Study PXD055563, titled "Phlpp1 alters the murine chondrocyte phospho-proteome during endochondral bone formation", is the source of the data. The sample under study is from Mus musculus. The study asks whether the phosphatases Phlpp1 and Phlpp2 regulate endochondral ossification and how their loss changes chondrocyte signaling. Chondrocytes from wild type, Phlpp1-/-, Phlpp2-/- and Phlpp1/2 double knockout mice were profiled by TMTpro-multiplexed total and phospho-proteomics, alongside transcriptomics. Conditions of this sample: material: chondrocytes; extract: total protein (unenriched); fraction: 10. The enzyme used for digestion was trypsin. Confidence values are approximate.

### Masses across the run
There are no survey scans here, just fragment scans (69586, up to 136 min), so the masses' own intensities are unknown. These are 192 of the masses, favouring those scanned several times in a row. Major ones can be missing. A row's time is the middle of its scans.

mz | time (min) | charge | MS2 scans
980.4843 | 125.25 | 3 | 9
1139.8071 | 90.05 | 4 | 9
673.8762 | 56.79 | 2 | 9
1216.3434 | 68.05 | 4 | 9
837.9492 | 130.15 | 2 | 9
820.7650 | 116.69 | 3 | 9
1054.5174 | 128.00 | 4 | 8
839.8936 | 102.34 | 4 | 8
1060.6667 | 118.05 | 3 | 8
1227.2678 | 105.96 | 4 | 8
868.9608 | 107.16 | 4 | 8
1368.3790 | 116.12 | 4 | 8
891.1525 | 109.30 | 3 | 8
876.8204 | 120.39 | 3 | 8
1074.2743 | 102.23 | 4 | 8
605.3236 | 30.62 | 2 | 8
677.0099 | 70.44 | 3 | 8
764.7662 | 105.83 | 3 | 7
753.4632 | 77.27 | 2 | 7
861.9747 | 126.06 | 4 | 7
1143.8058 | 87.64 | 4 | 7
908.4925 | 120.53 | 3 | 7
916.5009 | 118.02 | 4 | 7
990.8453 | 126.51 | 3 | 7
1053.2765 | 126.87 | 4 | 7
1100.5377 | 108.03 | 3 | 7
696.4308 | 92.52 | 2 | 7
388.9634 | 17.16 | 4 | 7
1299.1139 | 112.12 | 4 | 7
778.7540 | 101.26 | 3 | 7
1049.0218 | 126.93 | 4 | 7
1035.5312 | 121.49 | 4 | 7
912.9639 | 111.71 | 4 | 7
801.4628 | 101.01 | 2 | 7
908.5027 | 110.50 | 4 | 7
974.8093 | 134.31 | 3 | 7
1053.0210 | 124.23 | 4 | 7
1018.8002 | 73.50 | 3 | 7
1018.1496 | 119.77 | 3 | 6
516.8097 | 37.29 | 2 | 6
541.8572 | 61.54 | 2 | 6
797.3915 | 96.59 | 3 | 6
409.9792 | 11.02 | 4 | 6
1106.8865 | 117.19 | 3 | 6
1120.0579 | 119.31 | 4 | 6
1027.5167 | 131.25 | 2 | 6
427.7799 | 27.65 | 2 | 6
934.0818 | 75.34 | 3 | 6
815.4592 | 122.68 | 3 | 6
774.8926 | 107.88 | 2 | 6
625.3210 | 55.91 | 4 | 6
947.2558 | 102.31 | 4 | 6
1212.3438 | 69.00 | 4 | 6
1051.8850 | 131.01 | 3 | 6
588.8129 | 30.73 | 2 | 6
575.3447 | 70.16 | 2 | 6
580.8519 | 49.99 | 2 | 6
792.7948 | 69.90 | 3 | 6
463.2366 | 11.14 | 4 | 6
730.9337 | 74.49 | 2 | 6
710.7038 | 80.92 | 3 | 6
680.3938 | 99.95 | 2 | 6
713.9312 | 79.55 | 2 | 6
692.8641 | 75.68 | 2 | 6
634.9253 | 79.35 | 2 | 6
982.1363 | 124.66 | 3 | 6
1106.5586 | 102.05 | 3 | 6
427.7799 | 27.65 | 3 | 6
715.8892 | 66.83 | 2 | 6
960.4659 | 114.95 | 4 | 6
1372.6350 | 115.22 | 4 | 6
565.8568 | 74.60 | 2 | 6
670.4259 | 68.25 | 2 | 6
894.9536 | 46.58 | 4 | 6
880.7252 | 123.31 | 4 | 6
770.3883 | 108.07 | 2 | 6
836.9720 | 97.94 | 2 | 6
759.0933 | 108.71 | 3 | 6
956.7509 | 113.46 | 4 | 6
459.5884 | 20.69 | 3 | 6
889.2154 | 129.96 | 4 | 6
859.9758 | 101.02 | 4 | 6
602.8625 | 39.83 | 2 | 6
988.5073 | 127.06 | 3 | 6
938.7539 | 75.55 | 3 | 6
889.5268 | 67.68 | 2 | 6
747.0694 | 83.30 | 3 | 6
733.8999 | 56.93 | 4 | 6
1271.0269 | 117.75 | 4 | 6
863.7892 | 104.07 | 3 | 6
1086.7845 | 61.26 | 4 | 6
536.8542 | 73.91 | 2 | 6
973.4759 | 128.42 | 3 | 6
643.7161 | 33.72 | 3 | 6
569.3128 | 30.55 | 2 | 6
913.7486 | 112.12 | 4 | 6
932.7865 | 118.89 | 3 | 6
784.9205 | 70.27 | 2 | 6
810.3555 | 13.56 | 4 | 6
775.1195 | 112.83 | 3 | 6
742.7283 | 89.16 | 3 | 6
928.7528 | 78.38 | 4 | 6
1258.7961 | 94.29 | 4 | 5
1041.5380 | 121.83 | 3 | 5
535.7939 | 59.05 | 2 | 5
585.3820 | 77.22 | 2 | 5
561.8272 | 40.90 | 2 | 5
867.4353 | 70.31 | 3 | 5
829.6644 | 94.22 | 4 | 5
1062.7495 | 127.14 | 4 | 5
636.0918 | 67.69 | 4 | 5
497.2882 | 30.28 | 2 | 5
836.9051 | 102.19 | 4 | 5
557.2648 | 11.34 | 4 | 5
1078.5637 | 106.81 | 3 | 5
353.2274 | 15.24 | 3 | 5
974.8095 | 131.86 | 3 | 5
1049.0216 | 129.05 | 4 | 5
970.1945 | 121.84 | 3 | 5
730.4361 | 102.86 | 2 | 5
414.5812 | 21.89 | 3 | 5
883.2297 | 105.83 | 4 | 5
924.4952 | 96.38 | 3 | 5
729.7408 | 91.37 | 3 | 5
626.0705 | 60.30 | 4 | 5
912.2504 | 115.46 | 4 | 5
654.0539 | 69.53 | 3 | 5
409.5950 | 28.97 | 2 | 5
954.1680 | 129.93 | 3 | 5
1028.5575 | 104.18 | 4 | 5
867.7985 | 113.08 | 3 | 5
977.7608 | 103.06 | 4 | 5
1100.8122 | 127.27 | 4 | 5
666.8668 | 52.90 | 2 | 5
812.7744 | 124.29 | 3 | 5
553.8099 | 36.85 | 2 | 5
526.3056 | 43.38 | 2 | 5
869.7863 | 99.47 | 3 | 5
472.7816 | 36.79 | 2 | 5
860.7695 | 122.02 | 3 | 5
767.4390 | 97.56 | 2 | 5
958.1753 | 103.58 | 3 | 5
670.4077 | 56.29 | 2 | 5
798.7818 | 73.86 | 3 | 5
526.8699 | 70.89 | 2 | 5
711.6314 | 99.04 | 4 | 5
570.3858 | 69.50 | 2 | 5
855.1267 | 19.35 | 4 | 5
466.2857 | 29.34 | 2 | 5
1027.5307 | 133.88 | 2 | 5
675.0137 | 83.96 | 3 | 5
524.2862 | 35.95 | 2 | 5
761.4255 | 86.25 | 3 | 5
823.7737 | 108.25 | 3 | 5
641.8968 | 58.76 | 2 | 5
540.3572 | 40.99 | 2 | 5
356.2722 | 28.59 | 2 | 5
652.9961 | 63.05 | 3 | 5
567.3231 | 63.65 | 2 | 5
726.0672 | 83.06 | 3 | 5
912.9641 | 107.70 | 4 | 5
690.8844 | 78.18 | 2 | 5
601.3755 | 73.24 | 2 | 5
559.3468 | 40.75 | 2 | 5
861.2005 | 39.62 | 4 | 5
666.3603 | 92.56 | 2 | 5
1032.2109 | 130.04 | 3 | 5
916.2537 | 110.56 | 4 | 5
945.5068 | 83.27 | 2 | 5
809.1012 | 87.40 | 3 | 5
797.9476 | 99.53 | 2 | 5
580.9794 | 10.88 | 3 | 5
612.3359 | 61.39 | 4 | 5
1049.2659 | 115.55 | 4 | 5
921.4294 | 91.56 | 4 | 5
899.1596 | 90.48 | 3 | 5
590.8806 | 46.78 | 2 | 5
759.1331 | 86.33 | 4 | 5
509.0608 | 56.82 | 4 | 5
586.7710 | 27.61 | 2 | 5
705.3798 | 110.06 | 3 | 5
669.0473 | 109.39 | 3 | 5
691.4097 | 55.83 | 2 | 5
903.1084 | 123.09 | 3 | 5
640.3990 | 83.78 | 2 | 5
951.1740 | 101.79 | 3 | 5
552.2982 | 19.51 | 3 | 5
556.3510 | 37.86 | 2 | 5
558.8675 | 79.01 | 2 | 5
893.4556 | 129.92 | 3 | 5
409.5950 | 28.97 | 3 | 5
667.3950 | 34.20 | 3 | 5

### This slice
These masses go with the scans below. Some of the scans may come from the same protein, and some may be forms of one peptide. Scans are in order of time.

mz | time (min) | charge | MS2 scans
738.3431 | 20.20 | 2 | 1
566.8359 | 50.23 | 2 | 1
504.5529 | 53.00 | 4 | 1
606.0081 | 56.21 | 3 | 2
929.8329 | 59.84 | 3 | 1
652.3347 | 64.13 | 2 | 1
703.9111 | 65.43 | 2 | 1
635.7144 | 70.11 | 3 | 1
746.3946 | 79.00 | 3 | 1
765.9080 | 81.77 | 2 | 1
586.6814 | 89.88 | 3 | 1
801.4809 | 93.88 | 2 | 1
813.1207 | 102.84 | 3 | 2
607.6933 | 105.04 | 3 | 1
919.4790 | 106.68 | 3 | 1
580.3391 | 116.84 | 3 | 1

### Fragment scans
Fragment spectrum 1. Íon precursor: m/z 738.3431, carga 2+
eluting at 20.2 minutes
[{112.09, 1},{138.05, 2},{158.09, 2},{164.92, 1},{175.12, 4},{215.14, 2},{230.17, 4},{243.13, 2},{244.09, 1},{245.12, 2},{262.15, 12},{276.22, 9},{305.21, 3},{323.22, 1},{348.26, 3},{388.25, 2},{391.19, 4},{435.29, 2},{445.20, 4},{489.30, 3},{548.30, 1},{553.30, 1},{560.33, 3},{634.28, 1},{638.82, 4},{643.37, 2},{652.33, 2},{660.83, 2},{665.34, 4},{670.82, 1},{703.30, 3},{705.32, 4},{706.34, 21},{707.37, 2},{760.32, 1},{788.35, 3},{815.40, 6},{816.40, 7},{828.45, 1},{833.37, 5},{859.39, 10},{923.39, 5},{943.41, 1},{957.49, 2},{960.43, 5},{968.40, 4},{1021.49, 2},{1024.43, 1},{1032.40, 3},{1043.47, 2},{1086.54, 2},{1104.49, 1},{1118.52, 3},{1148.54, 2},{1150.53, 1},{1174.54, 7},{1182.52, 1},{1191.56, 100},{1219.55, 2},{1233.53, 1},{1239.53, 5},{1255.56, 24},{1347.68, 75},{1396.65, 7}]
Annotation: 175.12 y_1 +R | 262.15 y_2 +S | 391.19 y_3 +E | 634.28 y_5 +NE | 705.32 y_6 +A | 923.39 y_8 +AM(ox) | 1024.43 y_9 +T | 553.30 b_2 +(tmtpro)-M(ox)T | 158.09 y_1-NH3 | 245.12 y_2-NH3 | 788.35 y_7-CH4SO | 859.39 y_8-CH4SO | 960.43 y_9-CH4SO | 489.30 b_2-CH4SO | 560.33 b_3-CH4SO | 707.37 b_4-CH4SO | 1021.49 b_7-CH4SO | 1150.53 b_8-CH4SO | 706.34 precursor-CH4SO^2 | 112.09 immonium R-NH3 | 305.21 tag ion
Matches:
* (tmtpro)-M(ox)TAM(ox)ANEESR [90%]
Source protein: Coiled-coil domain-containing protein 93 (Ccdc93, Q7TQK5)

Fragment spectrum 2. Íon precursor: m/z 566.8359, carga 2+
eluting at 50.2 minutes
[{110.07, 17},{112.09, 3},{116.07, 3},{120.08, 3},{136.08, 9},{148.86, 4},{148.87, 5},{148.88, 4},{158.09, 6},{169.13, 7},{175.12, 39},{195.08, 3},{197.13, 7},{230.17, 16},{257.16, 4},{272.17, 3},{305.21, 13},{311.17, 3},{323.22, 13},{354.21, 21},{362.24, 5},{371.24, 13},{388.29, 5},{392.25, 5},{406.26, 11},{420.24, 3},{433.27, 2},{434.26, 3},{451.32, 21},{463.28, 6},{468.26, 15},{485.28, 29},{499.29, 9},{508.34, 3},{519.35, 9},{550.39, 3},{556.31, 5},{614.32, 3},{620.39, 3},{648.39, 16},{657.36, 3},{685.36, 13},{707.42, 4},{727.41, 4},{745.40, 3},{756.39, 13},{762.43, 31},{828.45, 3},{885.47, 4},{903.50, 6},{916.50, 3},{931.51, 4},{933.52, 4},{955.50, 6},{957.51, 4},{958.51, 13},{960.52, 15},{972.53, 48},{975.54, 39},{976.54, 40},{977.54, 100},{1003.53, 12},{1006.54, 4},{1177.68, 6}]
Annotation: 175.12 y_1 +R | 371.24 y_3 +PV | 485.28 y_4 +N | 614.32 y_5 +E | 727.41 y_6 +L | 406.26 b_1 +(tmtpro)-T | 519.35 b_2 +L | 648.39 b_3 +E | 762.43 b_4 +N | 158.09 y_1-NH3 | 257.16 y_2-NH3 | 354.21 y_3-NH3 | 468.26 y_4-NH3 | 745.40 b_4-NH3 | 620.39 a_3 | 311.17 int NPV | 112.09 immonium R-NH3 | 305.21 tag ion
Matches:
* (tmtpro)-TLENPVR [99%]
Source protein: Protein transport protein Sec16A (Sec16a, E9QAT4)

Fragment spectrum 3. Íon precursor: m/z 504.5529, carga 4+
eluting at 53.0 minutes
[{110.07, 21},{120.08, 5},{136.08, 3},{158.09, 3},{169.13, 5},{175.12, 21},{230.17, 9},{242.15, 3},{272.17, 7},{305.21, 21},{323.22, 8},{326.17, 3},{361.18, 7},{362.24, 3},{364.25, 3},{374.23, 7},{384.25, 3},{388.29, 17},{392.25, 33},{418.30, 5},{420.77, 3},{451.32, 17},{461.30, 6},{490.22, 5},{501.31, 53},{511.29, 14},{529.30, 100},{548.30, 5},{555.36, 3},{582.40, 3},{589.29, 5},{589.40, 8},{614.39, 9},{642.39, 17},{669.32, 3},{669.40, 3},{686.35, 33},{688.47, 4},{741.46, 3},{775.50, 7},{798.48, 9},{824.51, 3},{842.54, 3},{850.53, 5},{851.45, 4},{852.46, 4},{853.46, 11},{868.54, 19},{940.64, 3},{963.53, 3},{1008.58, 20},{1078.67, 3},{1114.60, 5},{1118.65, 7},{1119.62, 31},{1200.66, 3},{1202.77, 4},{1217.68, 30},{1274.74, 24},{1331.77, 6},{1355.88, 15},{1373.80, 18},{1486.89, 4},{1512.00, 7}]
Annotation: 175.12 y_1 +R | 361.18 y_3 +AD | 490.22 y_4 +E | 589.29 y_5 +V | 686.35 y_6 +P | 1118.65 y_7 +K(tmtpro) | 1274.74 y_9 +GV | 1373.80 y_10 +V | 1486.89 y_11 +L | 392.25 b_1 +(tmtpro)-S | 529.30 b_2 +H | 642.39 b_3 +L | 741.46 b_4 +V | 798.48 b_5 +G | 158.09 y_1-NH3 | 669.32 y_6-NH3 | 511.29 b_2-H2O | 364.25 a_1 | 501.31 a_2 | 614.39 a_3 | 326.17 int PVE | 589.40 int GVK(tmtpro) | 688.47 int VGVK(tmtpro) | 110.07 immonium H | 305.21 tag ion
Matches:
* (tmtpro)-SHLVGVK(tmtpro)PVEADR [99%]
Source protein: Protein transport protein Sec16A (Sec16a, E9QAT4)

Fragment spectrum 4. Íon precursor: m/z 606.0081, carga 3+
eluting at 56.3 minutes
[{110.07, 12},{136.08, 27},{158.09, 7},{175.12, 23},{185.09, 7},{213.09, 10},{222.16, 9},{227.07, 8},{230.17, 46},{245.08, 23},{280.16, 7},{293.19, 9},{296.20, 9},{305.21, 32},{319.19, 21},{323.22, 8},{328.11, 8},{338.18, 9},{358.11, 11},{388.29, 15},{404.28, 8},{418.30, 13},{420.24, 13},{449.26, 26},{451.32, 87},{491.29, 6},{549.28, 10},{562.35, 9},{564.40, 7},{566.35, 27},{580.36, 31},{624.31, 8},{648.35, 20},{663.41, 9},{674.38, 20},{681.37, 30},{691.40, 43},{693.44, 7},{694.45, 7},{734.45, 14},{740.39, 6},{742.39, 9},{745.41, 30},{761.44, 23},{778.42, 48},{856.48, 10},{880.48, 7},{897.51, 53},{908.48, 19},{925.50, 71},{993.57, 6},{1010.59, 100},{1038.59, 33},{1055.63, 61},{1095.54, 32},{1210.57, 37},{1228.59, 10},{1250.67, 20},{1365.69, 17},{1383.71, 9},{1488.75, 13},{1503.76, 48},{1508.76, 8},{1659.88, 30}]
Annotation: 451.32 y_1 +K(tmtpro) | 566.35 y_2 +D | 681.37 y_3 +D | 778.42 y_4 +P | 691.40 b_3 +(tmtpro)-RTE | 925.50 b_5 +AY | 1038.59 b_6 +L | 1250.67 b_8 +PD | 1365.69 b_9 +D | 674.38 b_3-NH3 | 745.41 b_4-NH3 | 908.48 b_5-NH3 | 663.41 a_3 | 897.51 a_5 | 1010.59 a_6 | 328.11 int PDD | 136.08 immonium Y | 305.21 tag ion
Matches:
* (tmtpro)-RTEAYLPDDK(tmtpro) [99%]
Source protein: Protein transport protein Sec16A (Sec16a, E9QAT4)

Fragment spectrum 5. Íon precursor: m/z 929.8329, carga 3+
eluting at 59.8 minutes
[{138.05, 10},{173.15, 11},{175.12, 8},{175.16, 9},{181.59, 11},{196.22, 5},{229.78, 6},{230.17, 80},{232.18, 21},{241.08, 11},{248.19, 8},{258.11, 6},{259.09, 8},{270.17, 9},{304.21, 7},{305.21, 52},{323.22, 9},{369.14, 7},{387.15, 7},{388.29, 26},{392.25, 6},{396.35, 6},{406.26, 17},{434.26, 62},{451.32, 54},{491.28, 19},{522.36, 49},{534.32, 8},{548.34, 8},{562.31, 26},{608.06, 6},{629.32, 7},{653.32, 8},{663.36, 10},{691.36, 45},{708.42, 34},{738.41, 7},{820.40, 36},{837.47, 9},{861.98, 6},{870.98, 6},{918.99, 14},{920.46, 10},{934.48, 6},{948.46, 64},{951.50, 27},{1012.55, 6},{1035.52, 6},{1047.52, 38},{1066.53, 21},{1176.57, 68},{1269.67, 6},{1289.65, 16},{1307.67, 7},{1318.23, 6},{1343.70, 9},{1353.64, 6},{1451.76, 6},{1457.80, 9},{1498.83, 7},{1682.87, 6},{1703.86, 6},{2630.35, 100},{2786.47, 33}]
Annotation: 451.32 y_1 +K(tmtpro) | 522.36 y_2 +A | 708.42 y_4 +GE | 837.47 y_5 +E | 951.50 y_6 +N | 1066.53 y_7 +D | 1498.83 y_8 +K(tmtpro) | 870.98 y_10^2 +EI | 434.26 b_1 +(tmtpro)-E | 491.28 b_2 +G | 562.31 b_3 +A | 691.36 b_4 +E | 820.40 b_5 +E | 948.46 b_6 +Q | 1047.52 b_7 +V | 1176.57 b_8 +E | 1289.65 b_9 +I | 918.99 b_11^2 +K(tmtpro)D | 934.48 y_6-NH3 | 861.98 y_10-H2O^2 | 406.26 a_1 | 534.32 a_3 | 663.36 a_4 | 920.46 a_6 | 241.08 int EE-H2O | 258.11 int EQ | 259.09 int EE | 369.14 int EEQ-H2O | 387.15 int EEQ | 548.34 int K(tmtpro)D | 305.21 tag ion
Matches:
* (tmtpro)-EGAEEQVEIK(tmtpro)DNEGEAK(tmtpro) [99%]
Source protein: Cell growth regulator with EF hand domain protein 1 (Cgref1, Q8R1U2)

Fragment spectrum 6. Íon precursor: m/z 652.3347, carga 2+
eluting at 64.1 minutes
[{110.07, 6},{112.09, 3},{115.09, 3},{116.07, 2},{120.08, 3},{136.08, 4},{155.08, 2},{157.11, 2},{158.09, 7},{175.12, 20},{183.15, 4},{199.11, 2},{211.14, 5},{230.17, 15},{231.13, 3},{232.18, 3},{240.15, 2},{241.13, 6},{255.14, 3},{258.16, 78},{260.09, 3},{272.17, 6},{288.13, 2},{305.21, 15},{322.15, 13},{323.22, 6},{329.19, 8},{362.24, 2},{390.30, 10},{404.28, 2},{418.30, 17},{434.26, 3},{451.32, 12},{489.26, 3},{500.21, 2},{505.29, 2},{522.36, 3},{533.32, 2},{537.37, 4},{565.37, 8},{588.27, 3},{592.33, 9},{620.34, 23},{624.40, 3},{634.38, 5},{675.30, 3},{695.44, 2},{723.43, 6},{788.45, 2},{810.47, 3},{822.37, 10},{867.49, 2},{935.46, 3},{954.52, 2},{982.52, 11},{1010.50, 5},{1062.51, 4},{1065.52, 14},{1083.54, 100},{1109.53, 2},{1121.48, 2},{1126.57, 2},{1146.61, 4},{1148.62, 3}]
Annotation: 175.12 y_1 +R | 322.15 y_2 +M(ox) | 418.30 b_1 +(tmtpro)-L | 565.37 b_2 +F | 723.43 b_4 +SA | 810.47 b_5 +S | 867.49 b_6 +G | 982.52 b_7 +D | 157.11 y_1-H2O | 158.09 y_1-NH3 | 258.16 y_2-CH4SO | 588.27 y_6-CH4SO | 675.30 y_7-CH4SO | 822.37 y_8-CH4SO | 634.38 b_3-H2O | 390.30 a_1 | 537.37 a_2 | 624.40 a_3 | 695.44 a_4 | 954.52 a_7 | 620.34 precursor-CH4SO^2 | 260.09 int SGD | 112.09 immonium R-NH3 | 120.08 immonium F | 305.21 tag ion
Matches:
* (tmtpro)-LFSASGDM(ox)R [99%]
Source protein: Cation-independent mannose-6-phosphate receptor (Igf2r, Q07113)

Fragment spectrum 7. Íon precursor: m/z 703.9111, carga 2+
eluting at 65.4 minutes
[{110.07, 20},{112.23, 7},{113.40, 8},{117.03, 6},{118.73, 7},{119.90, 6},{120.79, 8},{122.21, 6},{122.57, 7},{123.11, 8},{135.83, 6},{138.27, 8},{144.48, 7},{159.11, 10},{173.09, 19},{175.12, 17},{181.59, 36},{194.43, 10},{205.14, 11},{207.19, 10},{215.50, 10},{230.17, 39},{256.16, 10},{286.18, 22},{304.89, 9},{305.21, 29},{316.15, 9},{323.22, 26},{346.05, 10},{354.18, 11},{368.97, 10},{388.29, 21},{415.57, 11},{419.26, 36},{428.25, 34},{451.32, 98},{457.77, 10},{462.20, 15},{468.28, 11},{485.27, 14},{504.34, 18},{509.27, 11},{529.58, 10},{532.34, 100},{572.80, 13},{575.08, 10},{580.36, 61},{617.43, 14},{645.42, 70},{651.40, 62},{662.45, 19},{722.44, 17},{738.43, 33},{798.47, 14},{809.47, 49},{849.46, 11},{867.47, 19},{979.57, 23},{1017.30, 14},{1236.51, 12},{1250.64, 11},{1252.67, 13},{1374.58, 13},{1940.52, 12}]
Annotation: 451.32 y_1 +K(tmtpro) | 580.36 y_2 +E | 651.40 y_3 +A | 722.44 y_4 +A | 809.47 y_5 +S | 979.57 y_7 +GL | 173.09 b_2 +TA | 286.18 b_3 +L | 428.25 b_5 +AA | 485.27 b_6 +G | 256.16 int ALA | 305.21 tag ion
Matches:
* TALAAGLSAAEK(tmtpro) [99%]
Source protein: Coiled-coil domain-containing protein 93 (Ccdc93, Q7TQK5)

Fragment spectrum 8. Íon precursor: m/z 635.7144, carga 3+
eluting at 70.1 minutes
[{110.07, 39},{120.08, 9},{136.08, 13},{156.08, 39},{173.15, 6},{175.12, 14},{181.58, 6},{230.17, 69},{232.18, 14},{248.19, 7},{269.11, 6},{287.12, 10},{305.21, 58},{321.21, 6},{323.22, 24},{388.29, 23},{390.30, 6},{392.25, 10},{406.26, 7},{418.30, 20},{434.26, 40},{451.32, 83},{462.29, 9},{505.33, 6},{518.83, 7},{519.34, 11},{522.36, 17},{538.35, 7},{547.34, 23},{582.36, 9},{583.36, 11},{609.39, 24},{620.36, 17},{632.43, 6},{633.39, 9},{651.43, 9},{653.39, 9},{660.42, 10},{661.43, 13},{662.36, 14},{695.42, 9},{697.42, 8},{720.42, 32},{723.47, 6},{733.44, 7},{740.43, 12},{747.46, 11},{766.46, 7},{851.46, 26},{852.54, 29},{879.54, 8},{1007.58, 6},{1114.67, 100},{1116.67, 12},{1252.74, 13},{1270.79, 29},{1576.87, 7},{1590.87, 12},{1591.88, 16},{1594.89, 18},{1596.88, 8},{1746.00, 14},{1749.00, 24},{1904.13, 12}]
Annotation: 451.32 y_1 +K(tmtpro) | 582.36 y_2 +M | 653.39 y_3 +A | 740.43 y_4 +S | 852.54 b_2 +(tmtpro)-K(tmtpro)D | 462.29 b_3^2 +A | 518.83 b_4^2 +L | 583.36 b_5^2 +E | 1252.74 b_6 +S | 851.46 y_5-H2O | 305.21 tag ion
Matches:
* (tmtpro)-K(tmtpro)DALESAMK(tmtpro) [99%]
Source protein: Protein transport protein Sec16A (Sec16a, E9QAT4)

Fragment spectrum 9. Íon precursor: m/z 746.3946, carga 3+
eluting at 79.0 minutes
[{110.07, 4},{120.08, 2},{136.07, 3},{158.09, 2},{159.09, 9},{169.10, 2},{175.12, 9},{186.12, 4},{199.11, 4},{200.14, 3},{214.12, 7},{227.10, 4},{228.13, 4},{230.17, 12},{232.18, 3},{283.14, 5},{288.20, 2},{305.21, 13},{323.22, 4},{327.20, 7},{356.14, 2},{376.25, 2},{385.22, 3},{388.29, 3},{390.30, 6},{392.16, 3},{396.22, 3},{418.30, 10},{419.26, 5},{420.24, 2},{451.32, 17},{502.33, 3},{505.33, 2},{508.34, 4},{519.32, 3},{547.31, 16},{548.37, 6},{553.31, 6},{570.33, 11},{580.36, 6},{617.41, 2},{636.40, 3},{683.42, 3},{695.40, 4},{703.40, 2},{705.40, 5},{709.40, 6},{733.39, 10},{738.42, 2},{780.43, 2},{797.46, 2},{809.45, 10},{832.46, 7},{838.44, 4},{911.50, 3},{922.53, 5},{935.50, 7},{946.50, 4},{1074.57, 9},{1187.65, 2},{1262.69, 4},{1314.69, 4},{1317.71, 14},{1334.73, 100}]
Annotation: 451.32 y_1 +K(tmtpro) | 580.36 y_2 +E | 709.40 y_3 +E | 838.44 y_4 +E | 935.50 y_5 +P | 419.26 b_1 +(tmtpro)-N | 547.31 b_2 +Q | 733.39 b_3 +W | 832.46 b_4 +V | 946.50 b_5 +N | 519.32 a_2 | 705.40 a_3 | 327.20 int VNL | 356.14 int EPE | 159.09 immonium W | 305.21 tag ion
Matches:
* (tmtpro)-NQWVNLNEPEEEK(tmtpro) [99%]
Source protein: Protein transport protein Sec16A (Sec16a, E9QAT4)

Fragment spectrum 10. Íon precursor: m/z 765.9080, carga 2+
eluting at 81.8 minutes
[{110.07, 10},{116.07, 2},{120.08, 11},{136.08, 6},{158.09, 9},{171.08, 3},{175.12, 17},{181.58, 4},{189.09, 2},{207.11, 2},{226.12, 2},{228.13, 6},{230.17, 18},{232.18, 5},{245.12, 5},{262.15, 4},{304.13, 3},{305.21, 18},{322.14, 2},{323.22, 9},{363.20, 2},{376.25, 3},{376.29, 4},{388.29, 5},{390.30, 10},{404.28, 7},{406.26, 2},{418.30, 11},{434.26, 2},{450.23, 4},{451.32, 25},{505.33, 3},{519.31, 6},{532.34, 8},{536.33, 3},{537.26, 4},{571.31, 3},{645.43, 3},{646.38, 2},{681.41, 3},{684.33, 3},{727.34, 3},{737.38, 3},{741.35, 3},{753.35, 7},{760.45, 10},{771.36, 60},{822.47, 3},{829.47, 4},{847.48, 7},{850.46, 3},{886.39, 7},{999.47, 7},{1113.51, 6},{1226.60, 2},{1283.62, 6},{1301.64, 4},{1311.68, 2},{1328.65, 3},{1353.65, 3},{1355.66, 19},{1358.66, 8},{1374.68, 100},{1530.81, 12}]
Annotation: 175.12 y_1 +R | 262.15 y_2 +S | 363.20 y_3 +T | 450.23 y_4 +S | 537.26 y_5 +S | 684.33 y_6 +F | 771.36 y_7 +S | 886.39 y_8 +D | 999.47 y_9 +L | 1113.51 y_10 +N | 418.30 b_1 +(tmtpro)-L | 532.34 b_2 +N | 645.43 b_3 +L | 760.45 b_4 +D | 847.48 b_5 +S | 158.09 y_1-NH3 | 245.12 y_2-NH3 | 753.35 y_7-H2O | 829.47 b_5-H2O | 390.30 a_1 | 1530.81 precursor | 304.13 int SFS-H2O | 322.14 int SFS | 120.08 immonium F | 305.21 tag ion
Matches:
* (tmtpro)-LNLDSFSSTSR [99%]
Source protein: Protein transport protein Sec16A (Sec16a, E9QAT4)

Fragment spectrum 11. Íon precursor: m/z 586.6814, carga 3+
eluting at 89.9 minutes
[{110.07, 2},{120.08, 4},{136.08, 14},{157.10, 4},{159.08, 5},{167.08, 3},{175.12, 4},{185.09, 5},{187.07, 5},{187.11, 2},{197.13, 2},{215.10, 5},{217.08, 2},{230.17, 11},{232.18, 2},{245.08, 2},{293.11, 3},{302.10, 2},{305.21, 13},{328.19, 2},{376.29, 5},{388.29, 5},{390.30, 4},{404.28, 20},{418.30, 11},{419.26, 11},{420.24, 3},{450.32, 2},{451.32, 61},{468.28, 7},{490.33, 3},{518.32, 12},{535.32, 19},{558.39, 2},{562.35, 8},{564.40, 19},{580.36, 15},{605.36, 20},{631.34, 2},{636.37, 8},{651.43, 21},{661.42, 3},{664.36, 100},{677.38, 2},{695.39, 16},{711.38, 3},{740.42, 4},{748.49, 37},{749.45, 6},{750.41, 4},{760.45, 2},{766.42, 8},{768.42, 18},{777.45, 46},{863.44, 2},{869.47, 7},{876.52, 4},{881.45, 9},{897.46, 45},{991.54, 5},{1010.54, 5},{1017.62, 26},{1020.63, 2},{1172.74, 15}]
Annotation: 451.32 y_1 +K(tmtpro) | 564.40 y_2 +L | 651.43 y_3 +S | 748.49 y_4 +P | 419.26 b_1 +(tmtpro)-N | 518.32 b_2 +V | 605.36 b_3 +S | 768.42 b_4 +Y | 897.46 b_5 +E | 1010.54 b_6 +I | 750.41 b_4-H2O | 490.33 a_2 | 740.42 a_4 | 869.47 a_5 | 136.08 immonium Y | 305.21 tag ion
Matches:
* (tmtpro)-NVSYEIPSLK(tmtpro) [99%]
Source protein: CDK5 regulatory subunit-associated protein 3 (Cdk5rap3, Q99LM2)
Likely interfering peptide: (tmtpro)-VMEIVDADEK(tmtpro) [z=3] - 535.32 b_2 | 580.36 y_2 | 664.36 b_3 | 695.39 y_3 | 766.42 y_4 | 777.45 b_4 | 876.52 b_5 | 881.45 y_5 | 991.54 b_6

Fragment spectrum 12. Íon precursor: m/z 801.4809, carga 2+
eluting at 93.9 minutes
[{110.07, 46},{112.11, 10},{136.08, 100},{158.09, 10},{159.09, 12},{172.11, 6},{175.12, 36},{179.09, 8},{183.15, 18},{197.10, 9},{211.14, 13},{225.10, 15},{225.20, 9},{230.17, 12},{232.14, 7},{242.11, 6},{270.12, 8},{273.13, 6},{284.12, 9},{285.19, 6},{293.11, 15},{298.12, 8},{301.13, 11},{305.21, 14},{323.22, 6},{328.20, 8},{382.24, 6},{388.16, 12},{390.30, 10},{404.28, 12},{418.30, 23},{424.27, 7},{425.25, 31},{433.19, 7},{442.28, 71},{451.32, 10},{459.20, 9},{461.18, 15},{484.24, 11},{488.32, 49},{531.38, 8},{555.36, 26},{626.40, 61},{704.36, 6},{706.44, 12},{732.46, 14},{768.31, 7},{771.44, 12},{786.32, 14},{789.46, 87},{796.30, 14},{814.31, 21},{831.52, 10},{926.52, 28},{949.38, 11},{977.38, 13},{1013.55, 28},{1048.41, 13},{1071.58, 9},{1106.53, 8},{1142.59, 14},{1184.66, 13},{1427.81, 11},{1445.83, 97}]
Annotation: 175.12 y_1 +R | 488.32 y_4 +SLI | 771.44 y_7 +PAD | 1071.58 y_10 +SNV | 1184.66 y_11 +I | 418.30 b_1 +(tmtpro)-I | 531.38 b_2 +I | 732.46 b_4 +SN | 831.52 b_5 +V | 158.09 y_1-NH3 | 390.30 a_1 | 305.21 tag ion
Matches:
* (tmtpro)-IISNVPADSLIR [99%]
Source protein: Tyrosine-protein kinase BAZ1B (Baz1b, Q9Z277)

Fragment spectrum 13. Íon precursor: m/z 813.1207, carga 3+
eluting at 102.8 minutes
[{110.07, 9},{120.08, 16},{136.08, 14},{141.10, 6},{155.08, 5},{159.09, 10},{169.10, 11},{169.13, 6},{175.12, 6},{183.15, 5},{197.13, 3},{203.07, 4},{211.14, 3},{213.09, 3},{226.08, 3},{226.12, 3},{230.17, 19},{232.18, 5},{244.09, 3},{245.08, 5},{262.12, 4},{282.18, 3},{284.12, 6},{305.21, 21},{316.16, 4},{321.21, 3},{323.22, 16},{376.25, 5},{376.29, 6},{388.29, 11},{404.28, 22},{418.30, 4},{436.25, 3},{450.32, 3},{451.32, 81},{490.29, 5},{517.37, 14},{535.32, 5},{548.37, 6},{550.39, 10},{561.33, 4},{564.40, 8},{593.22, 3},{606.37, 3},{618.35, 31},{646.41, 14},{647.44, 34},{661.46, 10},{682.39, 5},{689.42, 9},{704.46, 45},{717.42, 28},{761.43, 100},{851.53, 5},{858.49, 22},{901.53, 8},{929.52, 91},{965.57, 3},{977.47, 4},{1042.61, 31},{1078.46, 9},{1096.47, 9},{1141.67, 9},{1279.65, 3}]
Annotation: 451.32 y_1 +K(tmtpro) | 550.39 y_2 +V | 647.44 y_3 +P | 704.46 y_4 +G | 851.53 y_5 +F | 965.57 y_6 +N | 404.28 b_1 +(tmtpro)-V | 517.37 b_2 +L | 646.41 b_3 +E | 761.43 b_4 +D | 858.49 b_5 +P | 929.52 b_6 +A | 1042.61 b_7 +I | 1141.67 b_8 +V | 1279.65 y_9-NH3 | 376.29 a_1 | 901.53 a_6 | 141.10 int PA-CO | 155.08 int GP | 169.10 int PA | 169.13 int PV-CO | 197.13 int PV | 203.07 int SD | 213.09 int DP | 226.08 int EN-H2O | 244.09 int EN | 245.08 int ED | 262.12 int NF | 282.18 int PAI | 284.12 int DPA | 120.08 immonium F | 305.21 tag ion
Matches:
* (tmtpro)-VLEDPAIVSDENFGPVK(tmtpro) [99%]
Source protein: NAD kinase (Nadk, P58058)

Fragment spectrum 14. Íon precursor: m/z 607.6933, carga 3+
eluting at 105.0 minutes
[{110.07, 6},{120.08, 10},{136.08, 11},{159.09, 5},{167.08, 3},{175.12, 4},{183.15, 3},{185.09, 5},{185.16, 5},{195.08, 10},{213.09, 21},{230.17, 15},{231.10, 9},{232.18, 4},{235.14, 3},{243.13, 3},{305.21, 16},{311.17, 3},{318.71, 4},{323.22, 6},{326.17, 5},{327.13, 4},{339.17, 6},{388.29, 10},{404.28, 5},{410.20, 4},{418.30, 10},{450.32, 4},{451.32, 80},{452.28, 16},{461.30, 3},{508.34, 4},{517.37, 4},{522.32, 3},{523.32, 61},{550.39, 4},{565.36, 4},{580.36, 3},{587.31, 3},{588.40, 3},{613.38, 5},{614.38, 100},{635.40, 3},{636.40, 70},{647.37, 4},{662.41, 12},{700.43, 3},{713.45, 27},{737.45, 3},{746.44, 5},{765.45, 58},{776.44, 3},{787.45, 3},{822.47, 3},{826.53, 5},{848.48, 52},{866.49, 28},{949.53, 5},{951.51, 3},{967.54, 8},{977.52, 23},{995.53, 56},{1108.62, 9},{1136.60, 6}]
Annotation: 451.32 y_1 +K(tmtpro) | 614.38 y_2 +Y | 713.45 y_3 +V | 826.53 y_4 +L | 452.28 b_1 +(tmtpro)-F | 523.32 b_2 +A | 636.40 b_3 +I | 765.45 b_4 +E | 866.49 b_5 +T | 995.53 b_6 +E | 1108.62 b_7 +L | 848.48 b_5-H2O | 977.52 b_6-H2O | 737.45 a_4 | 967.54 a_6 | 213.09 int ET-H2O | 231.10 int ET | 243.13 int IE | 120.08 immonium F | 136.08 immonium Y | 305.21 tag ion
Matches:
* (tmtpro)-FAIETELVYK(tmtpro) [99%]
Source protein: ATPase MORC2A (Morc2a, Q69ZX6)

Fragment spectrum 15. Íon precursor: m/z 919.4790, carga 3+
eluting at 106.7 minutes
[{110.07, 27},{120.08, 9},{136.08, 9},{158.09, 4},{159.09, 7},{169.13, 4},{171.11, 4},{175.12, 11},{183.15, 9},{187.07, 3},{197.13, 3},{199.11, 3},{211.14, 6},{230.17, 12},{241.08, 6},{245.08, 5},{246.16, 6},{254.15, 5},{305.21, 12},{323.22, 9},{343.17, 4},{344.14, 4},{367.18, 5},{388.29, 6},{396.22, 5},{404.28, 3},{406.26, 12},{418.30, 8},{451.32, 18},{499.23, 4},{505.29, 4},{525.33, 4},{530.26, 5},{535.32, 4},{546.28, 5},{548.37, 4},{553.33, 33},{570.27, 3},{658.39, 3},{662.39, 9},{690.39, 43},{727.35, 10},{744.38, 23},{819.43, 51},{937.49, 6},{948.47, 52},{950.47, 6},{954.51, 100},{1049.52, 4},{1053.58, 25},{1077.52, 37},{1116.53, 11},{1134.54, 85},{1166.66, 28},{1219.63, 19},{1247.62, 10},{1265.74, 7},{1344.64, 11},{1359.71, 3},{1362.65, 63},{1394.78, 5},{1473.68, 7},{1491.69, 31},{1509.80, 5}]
Annotation: 175.12 y_1 +R | 246.16 y_2 +A | 546.28 y_4 +WN | 744.38 y_6 +PT | 954.51 y_8 +PL | 1053.58 y_9 +V | 1166.66 y_10 +I | 1265.74 y_11 +V | 1394.78 y_12 +E | 1509.80 y_13 +D | 406.26 b_1 +(tmtpro)-T | 553.33 b_2 +F | 690.39 b_3 +H | 819.43 b_4 +E | 948.47 b_5 +E | 1077.52 b_6 +E | 1134.54 b_7 +G | 1247.62 b_8 +I | 1362.65 b_9 +D | 1491.69 b_10 +E | 158.09 y_1-NH3 | 343.17 y_3-NH3 | 727.35 y_6-NH3 | 937.49 y_8-NH3 | 535.32 b_2-H2O | 530.26 b_6-H2O^2 | 1116.53 b_7-H2O | 1344.64 b_9-H2O | 1473.68 b_10-H2O | 525.33 a_2 | 662.39 a_3 | 1049.52 a_6 | 1219.63 a_8 | 169.13 int VP-CO | 171.11 int GI | 183.15 int PL-CO | 187.07 int EG | 197.13 int VP | 199.11 int PT | 211.14 int PL | 245.08 int DE | 344.14 int DEV | 499.23 int PTWN | 570.27 int PTWNA | 110.07 immonium H | 120.08 immonium F | 159.09 immonium W | 305.21 tag ion
Matches:
* (tmtpro)-TFHEEEGIDEVIVPLPTWNAR [99%]
Source protein: ATPase MORC2A (Morc2a, Q69ZX6)

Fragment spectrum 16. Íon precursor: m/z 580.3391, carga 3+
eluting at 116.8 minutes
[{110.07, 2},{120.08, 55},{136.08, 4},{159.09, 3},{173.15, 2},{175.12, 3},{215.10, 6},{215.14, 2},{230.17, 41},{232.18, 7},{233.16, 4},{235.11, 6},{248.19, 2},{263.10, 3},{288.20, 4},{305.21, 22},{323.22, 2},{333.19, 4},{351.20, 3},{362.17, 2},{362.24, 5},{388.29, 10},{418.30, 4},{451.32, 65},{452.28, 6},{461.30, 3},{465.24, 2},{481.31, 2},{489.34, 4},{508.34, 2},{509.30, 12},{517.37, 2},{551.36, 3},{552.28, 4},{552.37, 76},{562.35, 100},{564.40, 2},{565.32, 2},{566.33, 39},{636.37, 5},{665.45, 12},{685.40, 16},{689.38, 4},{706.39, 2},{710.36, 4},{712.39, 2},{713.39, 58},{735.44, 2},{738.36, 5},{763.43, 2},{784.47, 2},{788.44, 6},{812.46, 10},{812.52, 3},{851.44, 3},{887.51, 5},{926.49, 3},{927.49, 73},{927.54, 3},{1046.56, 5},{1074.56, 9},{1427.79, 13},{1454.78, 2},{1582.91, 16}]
Annotation: 451.32 y_1 +K(tmtpro) | 552.37 y_2 +T | 665.45 y_3 +I | 812.52 y_4 +F | 927.54 y_5 +D | 362.24 b_1 +(tmtpro)-G | 509.30 b_2 +F | 566.33 b_3 +G | 713.39 b_4 +F | 812.46 b_5 +V | 927.49 b_6 +D | 1074.56 b_7 +F | 481.31 a_2 | 685.40 a_4 | 784.47 a_5 | 1046.56 a_7 | 215.10 int VD | 215.14 int IT | 235.11 int DF-CO | 263.10 int DF | 362.17 int FVD | 120.08 immonium F | 305.21 tag ion
Matches:
* (tmtpro)-GFGFVDFITK(tmtpro) [99%]
Source protein: Probable RNA-binding protein 19 (Rbm19, Q8R3C6)

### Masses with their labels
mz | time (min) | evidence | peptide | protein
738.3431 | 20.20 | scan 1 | (tmtpro)-M(ox)TAM(ox)ANEESR | Ccdc93
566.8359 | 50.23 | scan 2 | (tmtpro)-TLENPVR | Sec16a
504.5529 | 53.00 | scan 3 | (tmtpro)-SHLVGVK(tmtpro)PVEADR | Sec16a
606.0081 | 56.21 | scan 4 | (tmtpro)-RTEAYLPDDK(tmtpro) | Sec16a
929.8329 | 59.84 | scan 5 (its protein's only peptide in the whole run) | (tmtpro)-EGAEEQVEIK(tmtpro)DNEGEAK(tmtpro) | Cgref1 (rests on one peptide)
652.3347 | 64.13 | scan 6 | (tmtpro)-LFSASGDM(ox)R | Igf2r
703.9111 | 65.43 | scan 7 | TALAAGLSAAEK(tmtpro) | Ccdc93
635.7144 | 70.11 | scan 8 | (tmtpro)-K(tmtpro)DALESAMK(tmtpro) | Sec16a
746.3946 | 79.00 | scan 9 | (tmtpro)-NQWVNLNEPEEEK(tmtpro) | Sec16a
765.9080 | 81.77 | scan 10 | (tmtpro)-LNLDSFSSTSR | Sec16a
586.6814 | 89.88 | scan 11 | (tmtpro)-NVSYEIPSLK(tmtpro) | Cdk5rap3
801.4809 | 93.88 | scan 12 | (tmtpro)-IISNVPADSLIR | Baz1b
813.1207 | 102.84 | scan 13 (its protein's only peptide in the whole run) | (tmtpro)-VLEDPAIVSDENFGPVK(tmtpro) | Nadk (rests on one peptide)
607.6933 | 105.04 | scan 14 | (tmtpro)-FAIETELVYK(tmtpro) | Morc2a
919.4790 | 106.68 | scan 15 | (tmtpro)-TFHEEEGIDEVIVPLPTWNAR | Morc2a
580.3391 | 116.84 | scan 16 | (tmtpro)-GFGFVDFITK(tmtpro) | Rbm19

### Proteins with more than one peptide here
- Scans 1 and 7: 2 peptides of Coiled-coil domain-containing protein 93 (Ccdc93, Q7TQK5). These scans cover residues 225-236 and 260-269 of its 629 residues.
- Scans 2, 3, 4, 8, 9 and 10: 6 peptides of Protein transport protein Sec16A (Sec16a, E9QAT4). These scans cover residues 390-400, 638-650, 1019-1025, 1646-1654, 2138-2147 and 2158-2170 of its 2357 residues.
- Scans 14 and 15: 2 peptides of ATPase MORC2A (Morc2a, Q69ZX6). These scans cover residues 133-153 and 165-174 of its 1030 residues.